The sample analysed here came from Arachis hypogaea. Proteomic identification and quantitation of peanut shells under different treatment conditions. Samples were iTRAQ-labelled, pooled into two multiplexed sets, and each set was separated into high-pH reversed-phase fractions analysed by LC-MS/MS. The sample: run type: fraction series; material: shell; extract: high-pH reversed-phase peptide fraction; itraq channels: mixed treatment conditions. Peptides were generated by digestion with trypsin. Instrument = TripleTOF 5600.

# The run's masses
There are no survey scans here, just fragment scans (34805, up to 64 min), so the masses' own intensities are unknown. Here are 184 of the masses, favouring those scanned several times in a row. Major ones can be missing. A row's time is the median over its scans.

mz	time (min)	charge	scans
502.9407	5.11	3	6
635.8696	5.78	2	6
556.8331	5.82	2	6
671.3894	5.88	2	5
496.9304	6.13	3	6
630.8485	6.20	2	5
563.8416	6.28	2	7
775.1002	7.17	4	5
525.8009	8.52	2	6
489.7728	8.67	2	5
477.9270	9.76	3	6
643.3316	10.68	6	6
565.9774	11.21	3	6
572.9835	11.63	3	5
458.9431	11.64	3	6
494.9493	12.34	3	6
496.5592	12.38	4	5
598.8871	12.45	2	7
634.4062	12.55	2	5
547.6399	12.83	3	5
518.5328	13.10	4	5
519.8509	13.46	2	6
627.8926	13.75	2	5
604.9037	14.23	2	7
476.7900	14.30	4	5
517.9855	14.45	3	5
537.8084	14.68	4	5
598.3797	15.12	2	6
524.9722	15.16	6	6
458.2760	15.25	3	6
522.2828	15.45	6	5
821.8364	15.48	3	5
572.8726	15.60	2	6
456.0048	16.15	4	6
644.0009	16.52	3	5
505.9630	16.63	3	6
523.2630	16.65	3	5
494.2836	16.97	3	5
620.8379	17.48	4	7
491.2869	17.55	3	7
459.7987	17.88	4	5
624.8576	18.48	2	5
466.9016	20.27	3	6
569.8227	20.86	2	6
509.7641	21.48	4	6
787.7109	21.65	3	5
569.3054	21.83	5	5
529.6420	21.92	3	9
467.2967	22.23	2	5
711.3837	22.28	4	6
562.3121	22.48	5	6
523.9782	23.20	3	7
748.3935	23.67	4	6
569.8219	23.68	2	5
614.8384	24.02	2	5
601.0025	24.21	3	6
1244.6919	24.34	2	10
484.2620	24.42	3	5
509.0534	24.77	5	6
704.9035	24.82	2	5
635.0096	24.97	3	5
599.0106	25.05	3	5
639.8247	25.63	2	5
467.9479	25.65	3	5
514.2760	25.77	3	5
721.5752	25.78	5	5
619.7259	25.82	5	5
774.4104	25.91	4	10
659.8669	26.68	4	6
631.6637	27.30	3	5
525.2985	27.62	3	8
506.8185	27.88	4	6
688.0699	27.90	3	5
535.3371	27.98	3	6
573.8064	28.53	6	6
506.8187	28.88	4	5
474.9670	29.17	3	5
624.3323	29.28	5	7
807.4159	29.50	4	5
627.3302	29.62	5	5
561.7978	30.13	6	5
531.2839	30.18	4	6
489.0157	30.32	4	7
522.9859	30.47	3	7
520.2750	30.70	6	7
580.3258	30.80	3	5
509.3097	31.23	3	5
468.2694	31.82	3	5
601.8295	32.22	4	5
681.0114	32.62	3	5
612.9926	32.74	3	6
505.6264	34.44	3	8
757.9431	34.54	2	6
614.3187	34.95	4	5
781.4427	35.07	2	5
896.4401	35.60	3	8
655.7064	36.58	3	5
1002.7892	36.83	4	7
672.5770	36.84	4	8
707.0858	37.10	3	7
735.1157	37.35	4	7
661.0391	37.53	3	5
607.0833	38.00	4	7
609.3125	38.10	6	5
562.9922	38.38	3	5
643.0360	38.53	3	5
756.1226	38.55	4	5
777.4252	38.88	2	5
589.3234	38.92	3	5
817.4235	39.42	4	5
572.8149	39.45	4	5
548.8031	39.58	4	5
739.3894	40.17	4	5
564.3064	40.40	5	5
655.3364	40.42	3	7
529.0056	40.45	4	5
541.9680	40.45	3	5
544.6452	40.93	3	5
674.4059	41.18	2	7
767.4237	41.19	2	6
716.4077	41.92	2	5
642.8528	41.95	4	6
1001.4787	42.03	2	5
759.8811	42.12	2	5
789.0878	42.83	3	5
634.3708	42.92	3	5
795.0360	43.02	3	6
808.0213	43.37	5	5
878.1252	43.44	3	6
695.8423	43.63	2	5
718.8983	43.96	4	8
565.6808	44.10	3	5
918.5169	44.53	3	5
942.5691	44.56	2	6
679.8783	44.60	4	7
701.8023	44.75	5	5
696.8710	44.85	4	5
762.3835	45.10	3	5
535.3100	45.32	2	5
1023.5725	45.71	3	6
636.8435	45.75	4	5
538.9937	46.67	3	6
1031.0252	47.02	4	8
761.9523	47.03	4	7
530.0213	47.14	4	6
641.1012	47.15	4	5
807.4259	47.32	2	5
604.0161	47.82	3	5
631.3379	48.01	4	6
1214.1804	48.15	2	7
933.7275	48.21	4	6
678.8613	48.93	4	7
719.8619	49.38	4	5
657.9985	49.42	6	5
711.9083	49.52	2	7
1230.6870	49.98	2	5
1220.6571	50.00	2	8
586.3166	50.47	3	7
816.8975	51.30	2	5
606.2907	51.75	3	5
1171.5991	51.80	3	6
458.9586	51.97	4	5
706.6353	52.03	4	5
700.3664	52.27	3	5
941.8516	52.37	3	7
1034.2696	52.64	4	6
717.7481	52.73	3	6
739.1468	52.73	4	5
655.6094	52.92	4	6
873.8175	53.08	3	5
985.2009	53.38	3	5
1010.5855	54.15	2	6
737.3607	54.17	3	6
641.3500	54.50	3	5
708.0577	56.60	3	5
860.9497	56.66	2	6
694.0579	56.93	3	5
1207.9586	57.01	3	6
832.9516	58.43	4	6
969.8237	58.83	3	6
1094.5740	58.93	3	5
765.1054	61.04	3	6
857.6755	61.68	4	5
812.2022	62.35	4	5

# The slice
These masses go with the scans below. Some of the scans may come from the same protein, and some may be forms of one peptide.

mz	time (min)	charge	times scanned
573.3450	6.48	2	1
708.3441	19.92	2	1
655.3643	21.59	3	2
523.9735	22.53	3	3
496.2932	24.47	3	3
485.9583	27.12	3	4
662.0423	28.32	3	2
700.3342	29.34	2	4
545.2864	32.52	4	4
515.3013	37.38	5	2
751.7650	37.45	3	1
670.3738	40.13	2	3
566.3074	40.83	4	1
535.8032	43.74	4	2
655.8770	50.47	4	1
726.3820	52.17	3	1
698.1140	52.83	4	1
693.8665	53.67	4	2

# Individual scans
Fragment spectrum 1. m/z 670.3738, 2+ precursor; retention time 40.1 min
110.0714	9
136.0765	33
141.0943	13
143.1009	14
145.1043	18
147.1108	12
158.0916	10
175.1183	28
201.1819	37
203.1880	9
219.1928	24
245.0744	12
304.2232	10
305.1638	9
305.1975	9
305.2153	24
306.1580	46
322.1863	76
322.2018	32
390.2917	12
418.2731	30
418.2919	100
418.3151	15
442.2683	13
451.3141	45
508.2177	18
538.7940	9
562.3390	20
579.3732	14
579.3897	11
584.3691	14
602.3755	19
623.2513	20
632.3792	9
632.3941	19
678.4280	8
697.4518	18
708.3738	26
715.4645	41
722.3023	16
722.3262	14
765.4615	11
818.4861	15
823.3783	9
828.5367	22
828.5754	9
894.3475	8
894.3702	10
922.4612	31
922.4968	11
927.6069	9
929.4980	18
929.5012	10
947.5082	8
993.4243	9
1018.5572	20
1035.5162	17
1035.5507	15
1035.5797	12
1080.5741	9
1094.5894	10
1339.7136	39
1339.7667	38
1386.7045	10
Candidate: (itraq8)-IVDLSADFR
Match confidence: 99%
Marked peaks: y1 (175.1183), y2 (322.1863), y6 (708.3738), y7 (823.3783), y8 (922.4612), b1 (418.2919), b3 (632.3941), b7 (1018.5572), y1-NH3 (158.0916), y2-NH3 (305.1638)

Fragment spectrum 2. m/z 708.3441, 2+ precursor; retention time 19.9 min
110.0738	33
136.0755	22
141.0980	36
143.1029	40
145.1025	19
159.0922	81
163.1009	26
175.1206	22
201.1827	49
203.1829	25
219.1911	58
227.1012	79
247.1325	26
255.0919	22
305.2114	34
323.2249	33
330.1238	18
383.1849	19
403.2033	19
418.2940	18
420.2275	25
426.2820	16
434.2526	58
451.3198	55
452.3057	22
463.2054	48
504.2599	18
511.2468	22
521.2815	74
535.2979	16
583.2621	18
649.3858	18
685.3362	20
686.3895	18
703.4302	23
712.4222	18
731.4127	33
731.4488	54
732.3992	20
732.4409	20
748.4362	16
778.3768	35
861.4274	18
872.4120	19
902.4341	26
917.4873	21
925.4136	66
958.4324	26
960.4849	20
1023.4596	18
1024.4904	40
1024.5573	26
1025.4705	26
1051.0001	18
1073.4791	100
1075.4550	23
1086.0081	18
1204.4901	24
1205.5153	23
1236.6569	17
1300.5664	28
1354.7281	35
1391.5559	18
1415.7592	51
Candidate: (itraq8)-ETENM(ox)VFEP
Match confidence: 90%
Marked peaks: b1 (434.2526), b2 (535.2979), b4 (778.3768), b5 (925.4136), b6 (1024.4904), b8 (1300.5664), y2-H2O (227.1012), b6-CH4SO (960.4849), whole tag (305.2114)

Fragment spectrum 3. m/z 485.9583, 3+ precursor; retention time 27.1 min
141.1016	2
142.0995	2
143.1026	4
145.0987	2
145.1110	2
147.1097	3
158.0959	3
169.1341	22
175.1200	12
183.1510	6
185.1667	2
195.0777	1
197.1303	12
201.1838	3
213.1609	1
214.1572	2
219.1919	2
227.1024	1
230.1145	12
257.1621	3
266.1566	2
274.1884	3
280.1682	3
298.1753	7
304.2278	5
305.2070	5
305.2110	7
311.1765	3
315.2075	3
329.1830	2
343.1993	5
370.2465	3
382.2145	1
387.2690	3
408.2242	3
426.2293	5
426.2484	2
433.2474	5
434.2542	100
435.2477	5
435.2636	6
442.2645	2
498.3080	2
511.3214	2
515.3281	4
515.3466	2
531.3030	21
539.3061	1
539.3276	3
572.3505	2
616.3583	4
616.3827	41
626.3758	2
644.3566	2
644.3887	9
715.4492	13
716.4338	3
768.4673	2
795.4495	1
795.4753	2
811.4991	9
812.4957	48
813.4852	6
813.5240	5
Candidate: (itraq8)-EPIPVTQLVR
Match confidence: 99%
Marked peaks: y1 (175.1200), y2 (274.1884), y3 (387.2690), y4 (515.3281), y5 (616.3827), y6 (715.4492), y7 (812.4957), b1 (434.2542), b2 (531.3030), b3 (644.3887), y2-NH3 (257.1621), y3-NH3 (370.2465), y4-NH3 (498.3080), y7-NH3 (795.4753), b3-H2O (626.3758), int(LV) (213.1609), int(TQ) (230.1145), int(PVT) (298.1753), int(VTQ) (329.1830), int(TQL) (343.1993), int(VTQL) (442.2645), whole tag (305.2110)

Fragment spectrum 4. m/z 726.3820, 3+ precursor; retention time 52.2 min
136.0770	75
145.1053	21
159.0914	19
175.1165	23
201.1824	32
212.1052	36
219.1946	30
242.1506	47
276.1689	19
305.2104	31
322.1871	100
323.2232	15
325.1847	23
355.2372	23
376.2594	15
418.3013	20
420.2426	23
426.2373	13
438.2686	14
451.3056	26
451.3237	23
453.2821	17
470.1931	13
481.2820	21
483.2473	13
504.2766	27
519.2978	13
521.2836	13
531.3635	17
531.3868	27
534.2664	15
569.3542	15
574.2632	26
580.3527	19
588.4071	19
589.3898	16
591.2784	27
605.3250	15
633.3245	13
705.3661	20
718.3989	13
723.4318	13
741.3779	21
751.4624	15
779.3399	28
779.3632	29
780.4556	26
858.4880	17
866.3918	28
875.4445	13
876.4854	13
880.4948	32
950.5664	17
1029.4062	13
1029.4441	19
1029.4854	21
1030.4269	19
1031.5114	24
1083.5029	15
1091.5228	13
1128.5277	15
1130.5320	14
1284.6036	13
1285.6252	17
Candidate: IQLLTPNIGVVYSGMGPDFR
Match confidence: 99%
Marked peaks: y1 (175.1165), y2 (322.1871), y4 (534.2664), y5 (591.2784), y7 (779.3399), y8 (866.3918), y9 (1029.4441), y10 (1128.5277), y12 (1284.6036), b2 (242.1506), b3 (355.2372), b7 (780.4556), b9 (950.5664), y5-NH3 (574.2632), int(PNI) (325.1847), int(LTPN) (426.2373), immonium Y (136.0770)

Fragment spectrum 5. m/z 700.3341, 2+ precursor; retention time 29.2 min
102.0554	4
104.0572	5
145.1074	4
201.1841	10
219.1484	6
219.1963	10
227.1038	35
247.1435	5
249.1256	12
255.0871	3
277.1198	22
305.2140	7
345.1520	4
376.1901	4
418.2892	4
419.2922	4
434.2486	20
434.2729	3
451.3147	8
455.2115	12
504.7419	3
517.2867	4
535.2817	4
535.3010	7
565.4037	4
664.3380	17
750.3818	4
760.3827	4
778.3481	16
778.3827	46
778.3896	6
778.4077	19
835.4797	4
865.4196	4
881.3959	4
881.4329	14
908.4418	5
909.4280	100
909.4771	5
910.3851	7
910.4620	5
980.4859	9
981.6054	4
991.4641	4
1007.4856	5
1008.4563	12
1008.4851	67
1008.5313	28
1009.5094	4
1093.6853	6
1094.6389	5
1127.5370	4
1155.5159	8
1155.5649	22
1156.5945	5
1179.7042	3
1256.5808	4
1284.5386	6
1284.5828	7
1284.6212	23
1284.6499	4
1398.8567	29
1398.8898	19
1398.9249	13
Relative to scan 2, the neutral mass is about 16.02 Da lighter. The peaks in common include that scan's b1, b2 and b4. Moved by the same mass: that scan's b6 to 1008.4851.
Candidate: (itraq8)-ETENMVFEP
Match confidence: 99%
Marked peaks: b1 (434.2486), b2 (535.3010), b3 (664.3380), b4 (778.3896), b5 (909.4280), b6 (1008.4851), b7 (1155.5649), b8 (1284.6212), y2-H2O (227.1038), b2-H2O (517.2867), b4-H2O (760.3827), b6-NH3 (991.4641), a5 (881.4329), int(VF-CO) (219.1484), int(VF) (247.1435), int(FE) (277.1198), immonium E (102.0554), whole tag (305.2140)

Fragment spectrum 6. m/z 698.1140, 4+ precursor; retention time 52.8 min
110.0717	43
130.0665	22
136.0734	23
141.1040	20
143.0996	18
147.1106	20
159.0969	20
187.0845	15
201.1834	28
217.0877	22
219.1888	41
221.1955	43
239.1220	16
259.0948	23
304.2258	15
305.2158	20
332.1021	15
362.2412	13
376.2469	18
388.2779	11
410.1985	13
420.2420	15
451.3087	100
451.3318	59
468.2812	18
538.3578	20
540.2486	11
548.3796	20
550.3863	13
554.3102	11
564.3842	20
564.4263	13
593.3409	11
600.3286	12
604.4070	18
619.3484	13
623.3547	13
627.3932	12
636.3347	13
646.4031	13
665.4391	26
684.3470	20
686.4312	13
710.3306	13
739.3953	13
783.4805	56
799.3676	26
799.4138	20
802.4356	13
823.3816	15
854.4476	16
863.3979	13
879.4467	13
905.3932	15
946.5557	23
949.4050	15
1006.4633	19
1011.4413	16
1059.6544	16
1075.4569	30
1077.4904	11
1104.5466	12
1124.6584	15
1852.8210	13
Candidate: (itraq8)-YTDDM(ox)ELDDAVHTAILTLK(itraq8) selected as M+1
Match confidence: 55%
Marked peaks: y3 (665.4391), b1 (468.2812), b3 (684.3470), b4 (799.3676), b6 (1075.4569), b12 2+ (863.3979), immonium H (110.0717), immonium Y (136.0734)

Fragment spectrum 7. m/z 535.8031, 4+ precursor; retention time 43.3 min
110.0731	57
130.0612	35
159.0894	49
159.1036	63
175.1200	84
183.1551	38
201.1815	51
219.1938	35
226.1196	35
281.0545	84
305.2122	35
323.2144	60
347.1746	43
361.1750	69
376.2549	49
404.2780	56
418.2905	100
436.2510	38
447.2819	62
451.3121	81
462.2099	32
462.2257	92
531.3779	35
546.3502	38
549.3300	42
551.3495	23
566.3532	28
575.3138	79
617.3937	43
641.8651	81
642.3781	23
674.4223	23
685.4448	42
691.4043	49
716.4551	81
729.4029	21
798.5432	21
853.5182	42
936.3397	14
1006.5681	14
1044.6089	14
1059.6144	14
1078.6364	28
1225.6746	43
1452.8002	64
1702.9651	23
Candidate: (itraq8)-LLANHPQFGVALLTADR
Match confidence: 99%
Marked peaks: y1 (175.1200), y4 (462.2257), y5 (575.3138), b1 (418.2905), b2 (531.3779), b4 (716.4551), b5 (853.5182), b7 (1078.6364), b9 2+ (641.8651), b10 2+ (691.4043), b11 (1452.8002), immonium H (110.0731), whole tag (305.2122)

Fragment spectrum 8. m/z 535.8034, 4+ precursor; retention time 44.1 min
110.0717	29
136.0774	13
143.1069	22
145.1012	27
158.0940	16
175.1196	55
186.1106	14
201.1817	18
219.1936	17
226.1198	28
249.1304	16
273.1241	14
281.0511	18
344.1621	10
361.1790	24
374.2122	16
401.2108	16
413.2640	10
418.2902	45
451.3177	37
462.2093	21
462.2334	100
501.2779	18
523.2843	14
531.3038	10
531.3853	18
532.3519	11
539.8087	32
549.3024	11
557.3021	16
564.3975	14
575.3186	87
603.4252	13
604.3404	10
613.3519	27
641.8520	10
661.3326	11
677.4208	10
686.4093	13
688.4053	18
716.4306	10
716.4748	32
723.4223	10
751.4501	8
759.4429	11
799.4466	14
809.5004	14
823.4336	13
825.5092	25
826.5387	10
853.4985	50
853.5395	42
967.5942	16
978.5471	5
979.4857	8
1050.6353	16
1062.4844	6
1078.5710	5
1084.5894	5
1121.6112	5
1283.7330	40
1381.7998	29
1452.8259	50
The same precursor as scan 7. Recurring here: that scan's b1, b2, b9 2+, b11, y1, y4 and y5.
Candidate: (itraq8)-LLANHPQFGVALLTADR
Match confidence: 99%
Marked peaks: y1 (175.1196), y3 (361.1790), y4 (462.2334), y5 (575.3186), y6 (688.4053), y7 (759.4429), b1 (418.2902), b2 (531.3853), b4 (716.4748), b7 2+ (539.8087), b8 2+ (613.3519), b9 2+ (641.8520), b10 (1381.7998), b11 (1452.8259), y1-NH3 (158.0940), y2-NH3 (273.1241), y3-NH3 (344.1621), y5-H2O (557.3021), y10-NH3 2+ (523.2843), b8-H2O 2+ (604.3404), p-H2O 4+ (531.3038), int(PQ) (226.1198), immonium H (110.0717)

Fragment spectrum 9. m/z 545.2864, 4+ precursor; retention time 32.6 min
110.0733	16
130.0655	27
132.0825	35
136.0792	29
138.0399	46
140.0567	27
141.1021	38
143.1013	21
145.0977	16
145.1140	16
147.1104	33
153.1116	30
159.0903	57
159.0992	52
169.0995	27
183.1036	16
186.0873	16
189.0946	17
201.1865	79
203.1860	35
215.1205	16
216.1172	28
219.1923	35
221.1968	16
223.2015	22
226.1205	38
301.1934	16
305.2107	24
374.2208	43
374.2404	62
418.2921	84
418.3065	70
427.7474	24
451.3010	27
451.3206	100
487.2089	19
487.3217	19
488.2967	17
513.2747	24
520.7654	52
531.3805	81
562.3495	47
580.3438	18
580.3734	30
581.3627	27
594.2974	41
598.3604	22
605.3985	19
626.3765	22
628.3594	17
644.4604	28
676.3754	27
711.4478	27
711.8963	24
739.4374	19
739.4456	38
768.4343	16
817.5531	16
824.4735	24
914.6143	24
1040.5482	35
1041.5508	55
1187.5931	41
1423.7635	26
Candidate: not identified

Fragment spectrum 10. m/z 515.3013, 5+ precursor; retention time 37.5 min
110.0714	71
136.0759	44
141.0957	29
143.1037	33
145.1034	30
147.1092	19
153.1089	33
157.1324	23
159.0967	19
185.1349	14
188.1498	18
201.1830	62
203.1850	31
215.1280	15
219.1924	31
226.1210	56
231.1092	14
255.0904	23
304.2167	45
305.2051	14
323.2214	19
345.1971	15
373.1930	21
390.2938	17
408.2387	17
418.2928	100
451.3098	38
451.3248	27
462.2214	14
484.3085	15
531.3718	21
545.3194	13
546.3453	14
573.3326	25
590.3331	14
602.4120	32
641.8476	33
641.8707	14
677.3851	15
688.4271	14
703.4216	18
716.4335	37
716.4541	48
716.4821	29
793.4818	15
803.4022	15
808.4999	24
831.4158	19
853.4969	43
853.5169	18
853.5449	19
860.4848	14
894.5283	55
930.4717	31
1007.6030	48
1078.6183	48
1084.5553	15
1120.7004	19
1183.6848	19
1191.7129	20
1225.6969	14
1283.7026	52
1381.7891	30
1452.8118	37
Against scan 8, this peptide measures about 432.29 Da heavier. Shared peaks include scan 8's b1, b2, b10 and b11. Shifted by that mass: that scan's y3 to 793.4818 (y4 here), y4 to 894.5283 (y5 here), y5 to 1007.6030 (y6 here), y6 to 1120.7004 (y7 here), y7 to 1191.7129 (y8 here).
Candidate: (itraq8)-LLANHPQFGVALLTADRK(itraq8)
Match confidence: 99%
Marked peaks: y1 (451.3248), y2 2+ (304.2167), y4 (793.4818), y5 (894.5283), y6 (1007.6030), y7 (1120.7004), y8 (1191.7129), b1 (418.2928), b2 (531.3718), b3 (602.4120), b4 (716.4541), b5 (853.5169), b7 (1078.6183), b8 (1225.6969), b9 2+ (641.8707), b10 (1381.7891), b11 (1452.8118), immonium H (110.0714)

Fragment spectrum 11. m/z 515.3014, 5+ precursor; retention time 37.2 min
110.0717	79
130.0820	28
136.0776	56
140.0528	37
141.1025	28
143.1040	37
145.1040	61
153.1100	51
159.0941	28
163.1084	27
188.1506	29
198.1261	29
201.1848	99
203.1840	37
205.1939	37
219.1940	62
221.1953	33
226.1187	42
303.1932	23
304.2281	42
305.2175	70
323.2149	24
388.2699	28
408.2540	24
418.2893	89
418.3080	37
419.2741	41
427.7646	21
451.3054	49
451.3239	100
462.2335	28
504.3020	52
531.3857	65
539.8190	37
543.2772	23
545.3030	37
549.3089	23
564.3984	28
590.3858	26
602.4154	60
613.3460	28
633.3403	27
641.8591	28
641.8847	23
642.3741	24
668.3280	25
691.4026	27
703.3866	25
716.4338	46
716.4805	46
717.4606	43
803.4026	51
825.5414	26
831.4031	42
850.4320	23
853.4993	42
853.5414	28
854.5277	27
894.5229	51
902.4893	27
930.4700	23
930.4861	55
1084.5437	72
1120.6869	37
Same precursor as scan 10 and at about the same time. The peaks in common include scan 10's b1, b3, b5, b9 2+, y1, y5 and y7.
Candidate: (itraq8)-LLANHPQFGVALLTADRK(itraq8)
Match confidence: 99%
Marked peaks: y1 (451.3239), y5 (894.5229), y6 2+ (504.3020), y7 (1120.6869), b1 (418.2893), b2 (531.3857), b3 (602.4154), b5 (853.4993), b7 2+ (539.8190), b8 2+ (613.3460), b9 2+ (641.8591), b10 2+ (691.4026), y2-NH3 (590.3858), b9-NH3 2+ (633.3403), immonium H (110.0717)

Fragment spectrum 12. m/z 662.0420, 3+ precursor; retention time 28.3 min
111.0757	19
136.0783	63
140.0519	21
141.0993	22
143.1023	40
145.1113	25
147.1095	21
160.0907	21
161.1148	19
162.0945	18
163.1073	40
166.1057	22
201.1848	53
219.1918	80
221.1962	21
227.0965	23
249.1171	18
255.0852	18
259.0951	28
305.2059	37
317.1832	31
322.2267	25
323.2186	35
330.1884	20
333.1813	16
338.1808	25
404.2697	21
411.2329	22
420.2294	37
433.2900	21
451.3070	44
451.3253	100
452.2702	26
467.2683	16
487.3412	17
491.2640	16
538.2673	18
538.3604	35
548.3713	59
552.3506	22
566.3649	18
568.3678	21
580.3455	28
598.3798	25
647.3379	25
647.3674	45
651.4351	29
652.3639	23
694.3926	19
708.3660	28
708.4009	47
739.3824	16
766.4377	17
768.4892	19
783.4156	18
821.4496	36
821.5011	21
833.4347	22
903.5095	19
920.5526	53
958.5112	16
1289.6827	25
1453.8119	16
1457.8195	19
Candidate: (itraq8)-FQQLVGEGTATPK(itraq8)
Match confidence: 98%
Marked peaks: y1 (451.3253), y2 (548.3713), y5 (821.5011), b2 (580.3455), b3 (708.4009), b5 (920.5526), y11-NH3 2+ (694.3926), b5-NH3 (903.5095), a2 (552.3506)

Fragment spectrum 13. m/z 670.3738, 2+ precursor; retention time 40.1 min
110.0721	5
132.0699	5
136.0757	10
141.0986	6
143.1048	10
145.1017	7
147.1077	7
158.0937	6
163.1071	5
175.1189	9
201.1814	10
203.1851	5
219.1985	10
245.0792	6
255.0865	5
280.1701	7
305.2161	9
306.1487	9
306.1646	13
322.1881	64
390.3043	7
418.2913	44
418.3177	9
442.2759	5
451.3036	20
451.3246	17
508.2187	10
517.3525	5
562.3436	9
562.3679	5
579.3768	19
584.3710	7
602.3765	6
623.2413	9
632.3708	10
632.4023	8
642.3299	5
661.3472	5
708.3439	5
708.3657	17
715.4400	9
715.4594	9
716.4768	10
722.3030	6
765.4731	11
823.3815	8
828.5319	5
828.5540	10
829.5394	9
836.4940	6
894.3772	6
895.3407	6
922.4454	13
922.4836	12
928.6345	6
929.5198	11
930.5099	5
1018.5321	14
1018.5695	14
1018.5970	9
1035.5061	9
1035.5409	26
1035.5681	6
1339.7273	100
The same precursor as scan 1 and at about the same time. Shared peaks include scan 1's b1, b3, b7, y1, y2, y6, y7 and y8.
Candidate: (itraq8)-IVDLSADFR
Match confidence: 98%
Marked peaks: y1 (175.1189), y2 (322.1881), y6 (708.3657), y7 (823.3815), y8 (922.4454), b1 (418.2913), b3 (632.4023), b7 (1018.5695), y1-NH3 (158.0937), a1 (390.3043)

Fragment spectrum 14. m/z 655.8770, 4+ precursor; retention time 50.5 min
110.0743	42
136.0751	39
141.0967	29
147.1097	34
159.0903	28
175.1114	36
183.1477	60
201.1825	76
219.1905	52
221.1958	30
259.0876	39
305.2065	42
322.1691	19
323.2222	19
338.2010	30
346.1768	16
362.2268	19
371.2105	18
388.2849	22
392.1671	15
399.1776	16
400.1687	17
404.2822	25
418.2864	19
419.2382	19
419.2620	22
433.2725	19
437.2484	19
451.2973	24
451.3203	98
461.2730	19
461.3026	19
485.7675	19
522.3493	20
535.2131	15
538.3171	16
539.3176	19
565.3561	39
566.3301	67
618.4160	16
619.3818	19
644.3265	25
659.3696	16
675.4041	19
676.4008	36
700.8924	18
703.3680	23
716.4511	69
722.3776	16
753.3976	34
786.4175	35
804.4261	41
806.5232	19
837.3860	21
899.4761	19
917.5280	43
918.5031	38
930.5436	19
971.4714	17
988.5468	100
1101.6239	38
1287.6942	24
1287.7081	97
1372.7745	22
Candidate: (itraq8)-NFHTLALEGIPIFGLQNK(itraq8)
Match confidence: 99%
Marked peaks: y1 (451.3203), y2 (565.3561), b1 (419.2620), b2 (566.3301), b4 (804.4261), b5 (917.5280), b6 (988.5468), b7 (1101.6239), b9 (1287.6942), b10 2+ (700.8924), y3-H2O (675.4041), y3-NH3 (676.4008), b4-H2O (786.4175), b6-H2O 2+ (485.7675)

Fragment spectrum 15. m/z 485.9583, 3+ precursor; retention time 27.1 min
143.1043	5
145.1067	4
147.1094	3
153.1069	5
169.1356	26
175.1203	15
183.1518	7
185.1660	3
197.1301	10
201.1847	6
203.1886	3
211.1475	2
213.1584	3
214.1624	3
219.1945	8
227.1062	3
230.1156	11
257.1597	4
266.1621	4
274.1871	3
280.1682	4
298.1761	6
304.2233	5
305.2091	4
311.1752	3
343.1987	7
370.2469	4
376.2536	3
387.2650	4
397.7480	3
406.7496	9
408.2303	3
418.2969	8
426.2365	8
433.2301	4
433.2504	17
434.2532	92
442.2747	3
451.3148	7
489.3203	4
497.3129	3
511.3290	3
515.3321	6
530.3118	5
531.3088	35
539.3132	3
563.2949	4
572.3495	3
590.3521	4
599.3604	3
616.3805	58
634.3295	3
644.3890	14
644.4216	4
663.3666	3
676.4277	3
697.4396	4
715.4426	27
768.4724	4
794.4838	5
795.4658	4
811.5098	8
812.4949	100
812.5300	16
Same precursor as scan 3 and at about the same time. Recurring here: scan 3's b3, y1, y2, y3, y4, y5, y6 and y7.
Candidate: (itraq8)-EPIPVTQLVR
Match confidence: 99%
Marked peaks: y1 (175.1203), y2 (274.1871), y3 (387.2650), y4 (515.3321), y5 (616.3805), y6 (715.4426), y7 (812.4949), y7 2+ (406.7496), b1 (434.2532), b2 (531.3088), b3 (644.3890), y2-NH3 (257.1597), y3-NH3 (370.2469), y5-NH3 (599.3604), y6-H2O (697.4396), y7-H2O (794.4838), y7-NH3 (795.4658), y7-H2O 2+ (397.7480), int(LV-CO) (185.1660), int(LV) (213.1584), int(PVT) (298.1761), int(TQL) (343.1987), int(PVTQL) (539.3132), whole tag (305.2091)

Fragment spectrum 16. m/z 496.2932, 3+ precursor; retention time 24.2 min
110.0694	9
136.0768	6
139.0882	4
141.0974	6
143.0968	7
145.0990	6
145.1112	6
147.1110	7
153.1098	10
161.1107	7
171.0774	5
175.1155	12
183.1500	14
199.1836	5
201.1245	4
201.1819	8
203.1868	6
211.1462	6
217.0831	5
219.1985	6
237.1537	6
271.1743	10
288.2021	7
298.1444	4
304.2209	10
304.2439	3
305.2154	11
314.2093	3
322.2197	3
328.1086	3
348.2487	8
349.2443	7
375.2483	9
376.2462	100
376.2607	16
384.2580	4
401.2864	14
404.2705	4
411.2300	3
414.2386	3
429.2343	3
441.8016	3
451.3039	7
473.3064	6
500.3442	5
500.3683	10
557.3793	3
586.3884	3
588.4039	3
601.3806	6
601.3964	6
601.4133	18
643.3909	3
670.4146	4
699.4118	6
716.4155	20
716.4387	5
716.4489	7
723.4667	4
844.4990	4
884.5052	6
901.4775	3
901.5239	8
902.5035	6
Candidate: (itraq8)-APLGQN(deam)TVLLR
Match confidence: 50%
Alternative assignments: (itraq8)-APLGQN(deam)TVILR 50%
The I/L forms fit the peaks equally well.
Marked peaks (top candidate): y1 (175.1155), y2 (288.2021), y3 (401.2864), y5 (601.3964), y6 (716.4387), y7 (844.4990), y8 (901.5239), b1 (376.2462), b2 (473.3064), b3 (586.3884), y2-NH3 (271.1743), y3-NH3 (384.2580), y6-NH3 (699.4118), y7-NH3 2+ (414.2386), a1 (348.2487), int(TVL) (314.2093), int(N(deam)TVL) (429.2343), whole tag (305.2154)

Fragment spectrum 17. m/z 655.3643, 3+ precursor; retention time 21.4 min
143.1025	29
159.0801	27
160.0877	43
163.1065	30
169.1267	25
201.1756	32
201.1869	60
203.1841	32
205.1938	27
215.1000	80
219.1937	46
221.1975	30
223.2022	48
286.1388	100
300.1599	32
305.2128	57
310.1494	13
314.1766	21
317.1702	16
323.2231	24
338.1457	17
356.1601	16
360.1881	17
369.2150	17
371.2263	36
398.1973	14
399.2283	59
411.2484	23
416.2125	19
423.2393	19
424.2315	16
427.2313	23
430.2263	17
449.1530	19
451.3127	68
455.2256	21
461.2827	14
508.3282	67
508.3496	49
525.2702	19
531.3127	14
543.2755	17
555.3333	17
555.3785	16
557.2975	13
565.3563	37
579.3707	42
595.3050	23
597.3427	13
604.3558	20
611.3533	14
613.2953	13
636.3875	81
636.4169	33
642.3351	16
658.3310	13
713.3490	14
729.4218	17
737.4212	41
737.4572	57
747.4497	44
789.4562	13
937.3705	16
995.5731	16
Candidate: VDALVSGIGTGGTVTGAGK(itraq8)
Match confidence: 99%
Marked peaks: y1 (451.3127), y2 (508.3496), y3 (579.3707), y4 (636.3875), y5 (737.4572), b2 (215.1000), b3 (286.1388), b4 (399.2283), b7 (642.3351), b8-H2O (737.4212), a4 (371.2263)

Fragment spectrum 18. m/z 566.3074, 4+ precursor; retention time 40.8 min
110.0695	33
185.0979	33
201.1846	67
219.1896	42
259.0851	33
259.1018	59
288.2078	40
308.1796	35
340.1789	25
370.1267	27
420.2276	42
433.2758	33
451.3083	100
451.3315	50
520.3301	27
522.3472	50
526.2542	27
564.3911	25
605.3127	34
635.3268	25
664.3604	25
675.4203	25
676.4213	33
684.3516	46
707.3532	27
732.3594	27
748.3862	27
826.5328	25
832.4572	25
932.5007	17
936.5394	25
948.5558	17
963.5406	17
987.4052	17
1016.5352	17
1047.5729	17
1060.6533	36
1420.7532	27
Candidate: none found

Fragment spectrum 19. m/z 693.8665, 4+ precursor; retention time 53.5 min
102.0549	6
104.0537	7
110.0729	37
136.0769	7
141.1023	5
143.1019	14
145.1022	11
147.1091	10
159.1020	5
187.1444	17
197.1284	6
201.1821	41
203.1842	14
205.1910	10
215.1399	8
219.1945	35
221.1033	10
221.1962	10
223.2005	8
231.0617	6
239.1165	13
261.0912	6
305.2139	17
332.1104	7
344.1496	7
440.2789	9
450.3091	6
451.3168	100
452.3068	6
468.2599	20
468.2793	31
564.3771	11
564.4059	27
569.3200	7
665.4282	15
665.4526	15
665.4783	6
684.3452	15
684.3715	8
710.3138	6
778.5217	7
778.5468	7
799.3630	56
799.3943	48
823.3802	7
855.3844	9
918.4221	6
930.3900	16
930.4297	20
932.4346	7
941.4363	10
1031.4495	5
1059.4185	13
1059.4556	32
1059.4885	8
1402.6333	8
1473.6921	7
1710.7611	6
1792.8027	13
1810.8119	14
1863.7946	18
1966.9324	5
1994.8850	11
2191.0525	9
Candidate: (itraq8)-YTDDMELDDAVHTAILTLK(itraq8)
Match confidence: 99%
Marked peaks: y1 (451.3168), y2 (564.4059), y3 (665.4526), y4 (778.5217), b1 (468.2793), b2 (569.3200), b3 (684.3452), b4 (799.3630), b5 (930.4297), b6 (1059.4556), b12 2+ (855.3844), b13 (1810.8119), b14 2+ (941.4363), b13-H2O (1792.8027), b14-H2O 2+ (932.4346), b17-H2O (2191.0525), a1 (440.2789), int(LT-CO) (187.1444), int(LT-H2O) (197.1284), int(LT) (215.1399), int(DD) (231.0617), int(ME) (261.0912), int(TDD) (332.1104), immonium E (102.0549), immonium M (104.0537), immonium H (110.0729), immonium Y (136.0769), whole tag (305.2139)

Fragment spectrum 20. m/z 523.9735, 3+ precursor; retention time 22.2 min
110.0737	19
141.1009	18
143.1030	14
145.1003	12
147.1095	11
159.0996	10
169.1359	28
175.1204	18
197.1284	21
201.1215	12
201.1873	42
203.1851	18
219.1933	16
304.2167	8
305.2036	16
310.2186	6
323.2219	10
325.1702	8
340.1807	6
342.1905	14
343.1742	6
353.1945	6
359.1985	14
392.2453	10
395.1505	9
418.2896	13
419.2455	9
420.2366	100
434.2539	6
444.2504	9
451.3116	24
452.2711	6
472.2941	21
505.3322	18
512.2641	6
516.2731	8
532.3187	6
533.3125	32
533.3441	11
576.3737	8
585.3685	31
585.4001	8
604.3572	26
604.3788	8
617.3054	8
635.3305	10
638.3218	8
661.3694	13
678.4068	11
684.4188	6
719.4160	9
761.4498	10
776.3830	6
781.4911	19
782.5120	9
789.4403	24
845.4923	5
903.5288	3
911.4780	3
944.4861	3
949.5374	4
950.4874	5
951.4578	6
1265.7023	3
Candidate: (itraq8)-DLAGQPVILPSR
Match confidence: 98%
Marked peaks: y1 (175.1204), y3 (359.1985), y4 (472.2941), y5 (585.3685), y7 (781.4911), b1 (420.2366), b2 (533.3125), b3 (604.3572), b4 (661.3694), b5 (789.4403), y9-NH3 (949.5374), a1 (392.2453), a2 (505.3322), a3 (576.3737)

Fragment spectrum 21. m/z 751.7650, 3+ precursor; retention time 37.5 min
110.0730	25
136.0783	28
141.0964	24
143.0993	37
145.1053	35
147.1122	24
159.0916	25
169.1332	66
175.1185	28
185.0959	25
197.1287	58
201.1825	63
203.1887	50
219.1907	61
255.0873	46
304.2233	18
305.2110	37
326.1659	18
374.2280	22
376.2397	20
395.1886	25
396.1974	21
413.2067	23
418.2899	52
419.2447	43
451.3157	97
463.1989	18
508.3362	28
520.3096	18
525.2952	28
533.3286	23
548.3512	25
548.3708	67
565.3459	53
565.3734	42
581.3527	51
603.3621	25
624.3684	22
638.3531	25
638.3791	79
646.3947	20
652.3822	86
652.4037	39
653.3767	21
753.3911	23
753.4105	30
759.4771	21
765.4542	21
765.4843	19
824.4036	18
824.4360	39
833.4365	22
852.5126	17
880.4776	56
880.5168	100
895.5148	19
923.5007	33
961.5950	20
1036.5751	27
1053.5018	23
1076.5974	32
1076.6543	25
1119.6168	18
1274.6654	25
Candidate: (itraq8)-LYGIEPVESPVLSGGK(itraq8)
Match confidence: 99%
Marked peaks: y1 (451.3157), y2 (508.3362), y4 (652.4037), y5 (765.4843), y7 (961.5950), b1 (418.2899), b2 (581.3527), b3 (638.3791), b5 (880.5168), a5 (852.5126), immonium Y (136.0783), whole tag (305.2110)

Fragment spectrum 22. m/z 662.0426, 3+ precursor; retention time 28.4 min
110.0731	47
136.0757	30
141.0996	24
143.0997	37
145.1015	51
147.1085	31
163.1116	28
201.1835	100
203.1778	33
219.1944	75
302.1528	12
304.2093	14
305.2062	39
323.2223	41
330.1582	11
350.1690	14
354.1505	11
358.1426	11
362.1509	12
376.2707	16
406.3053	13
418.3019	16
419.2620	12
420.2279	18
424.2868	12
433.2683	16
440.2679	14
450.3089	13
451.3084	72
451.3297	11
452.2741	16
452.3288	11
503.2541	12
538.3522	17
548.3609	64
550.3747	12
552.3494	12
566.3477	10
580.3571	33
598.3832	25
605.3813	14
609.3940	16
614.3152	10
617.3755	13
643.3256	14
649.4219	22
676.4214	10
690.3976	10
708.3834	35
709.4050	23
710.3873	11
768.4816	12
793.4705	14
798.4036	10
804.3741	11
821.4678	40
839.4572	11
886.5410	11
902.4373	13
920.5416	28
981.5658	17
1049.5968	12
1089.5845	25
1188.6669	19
Candidate: (itraq8)-FQQLVGEGTATPK(itraq8)
Match confidence: 90%
Marked peaks: y1 (451.3084), y2 (548.3609), b1 (452.2741), b3 (708.3834), b4 (821.4678), b5 (920.5416), b7-NH3 (1089.5845), a1 (424.2868), a4 (793.4705), whole tag (305.2062)

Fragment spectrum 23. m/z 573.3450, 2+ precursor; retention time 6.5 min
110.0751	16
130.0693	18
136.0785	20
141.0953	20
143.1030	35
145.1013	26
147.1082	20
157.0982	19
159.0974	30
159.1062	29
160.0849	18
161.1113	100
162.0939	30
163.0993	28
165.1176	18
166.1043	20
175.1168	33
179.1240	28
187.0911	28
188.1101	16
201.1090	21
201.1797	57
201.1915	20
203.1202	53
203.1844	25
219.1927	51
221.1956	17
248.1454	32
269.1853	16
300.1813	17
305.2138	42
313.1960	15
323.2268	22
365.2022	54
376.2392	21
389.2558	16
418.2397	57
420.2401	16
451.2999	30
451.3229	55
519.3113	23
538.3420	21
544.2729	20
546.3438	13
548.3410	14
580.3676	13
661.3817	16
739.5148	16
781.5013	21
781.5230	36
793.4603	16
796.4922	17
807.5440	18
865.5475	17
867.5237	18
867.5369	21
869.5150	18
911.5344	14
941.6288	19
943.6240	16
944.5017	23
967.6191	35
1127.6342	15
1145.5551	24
Candidate: no reliable match

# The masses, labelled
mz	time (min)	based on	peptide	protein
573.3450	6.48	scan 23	no label	-
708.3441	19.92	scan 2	(itraq8)-ETENM(ox)VFEP	Cysteine synthase (A0A445BK32)
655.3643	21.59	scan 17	VDALVSGIGTGGTVTGAGK(itraq8)	Cysteine synthase (A0A445BK32)
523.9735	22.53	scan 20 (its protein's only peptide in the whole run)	(itraq8)-DLAGQPVILPSR	ER membrane protein complex subunit 1 (A0A445B4I2) (rests on one peptide)
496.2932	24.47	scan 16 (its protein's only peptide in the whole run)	(itraq8)-APLGQN(deam)TVLLR (I or L uncertain)	Large ribosomal subunit protein uL15/eL18 domain-containing protein (A0A444YJV3) (rests on one peptide)
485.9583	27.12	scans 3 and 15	(itraq8)-EPIPVTQLVR	Proteasome alpha-type subunits domain-containing protein (A0A445CH21)
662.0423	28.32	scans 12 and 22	(itraq8)-FQQLVGEGTATPK(itraq8)	non-specific serine/threonine protein kinase (A0A445ENG4)
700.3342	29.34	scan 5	(itraq8)-ETENMVFEP	Cysteine synthase (A0A445BK32)
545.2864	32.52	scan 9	no label	-
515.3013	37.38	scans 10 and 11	(itraq8)-LLANHPQFGVALLTADRK(itraq8)	Semialdehyde dehydrogenase NAD-binding domain-containing protein (A0A445B796)
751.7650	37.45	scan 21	(itraq8)-LYGIEPVESPVLSGGK(itraq8)	Cysteine synthase (A0A445BK32)
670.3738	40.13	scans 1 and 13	(itraq8)-IVDLSADFR	Semialdehyde dehydrogenase NAD-binding domain-containing protein (A0A445B796)
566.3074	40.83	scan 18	no label	-
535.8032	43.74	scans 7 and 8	(itraq8)-LLANHPQFGVALLTADR	Semialdehyde dehydrogenase NAD-binding domain-containing protein (A0A445B796)
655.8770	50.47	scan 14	(itraq8)-NFHTLALEGIPIFGLQNK(itraq8)	non-specific serine/threonine protein kinase (A0A445ENG4)
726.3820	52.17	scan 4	IQLLTPNIGVVYSGMGPDFR	Proteasome alpha-type subunits domain-containing protein (A0A445CH21)
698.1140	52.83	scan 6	(itraq8)-YTDDM(ox)ELDDAVHTAILTLK(itraq8) selected as M+1 (uncertain)	Proteasome alpha-type subunits domain-containing protein (A0A445CH21), if the peptide is right
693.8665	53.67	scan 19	(itraq8)-YTDDMELDDAVHTAILTLK(itraq8)	Proteasome alpha-type subunits domain-containing protein (A0A445CH21)

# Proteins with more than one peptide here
- Scans 1, 7, 8, 10, 11 and 13: 3 peptides of Semialdehyde dehydrogenase NAD-binding domain-containing protein (Ahy_A10g049498, A0A445B796). These scans cover residues 59-76 and 132-140 of its 411 residues.
- Scans 2, 5, 17 and 21: 3 peptides of Cysteine synthase (Ahy_A09g044323, A0A445BK32). These scans cover residues 176-194, 205-220 and 317-325 of its 325 residues.
- Scans 3, 4, 15 and 19: 3 peptides of Proteasome alpha-type subunits domain-containing protein (Ahy_A07g036828, A0A445CH21). These scans cover residues 145-164, 183-192 and 258-276 of its 315 residues. Scan 6 may belong here too.
- Scans 12, 14 and 22: 2 peptides of non-specific serine/threonine protein kinase (Ahy_A01g001415, A0A445ENG4). These scans cover residues 1491-1503 and 1546-1563 of its 1673 residues.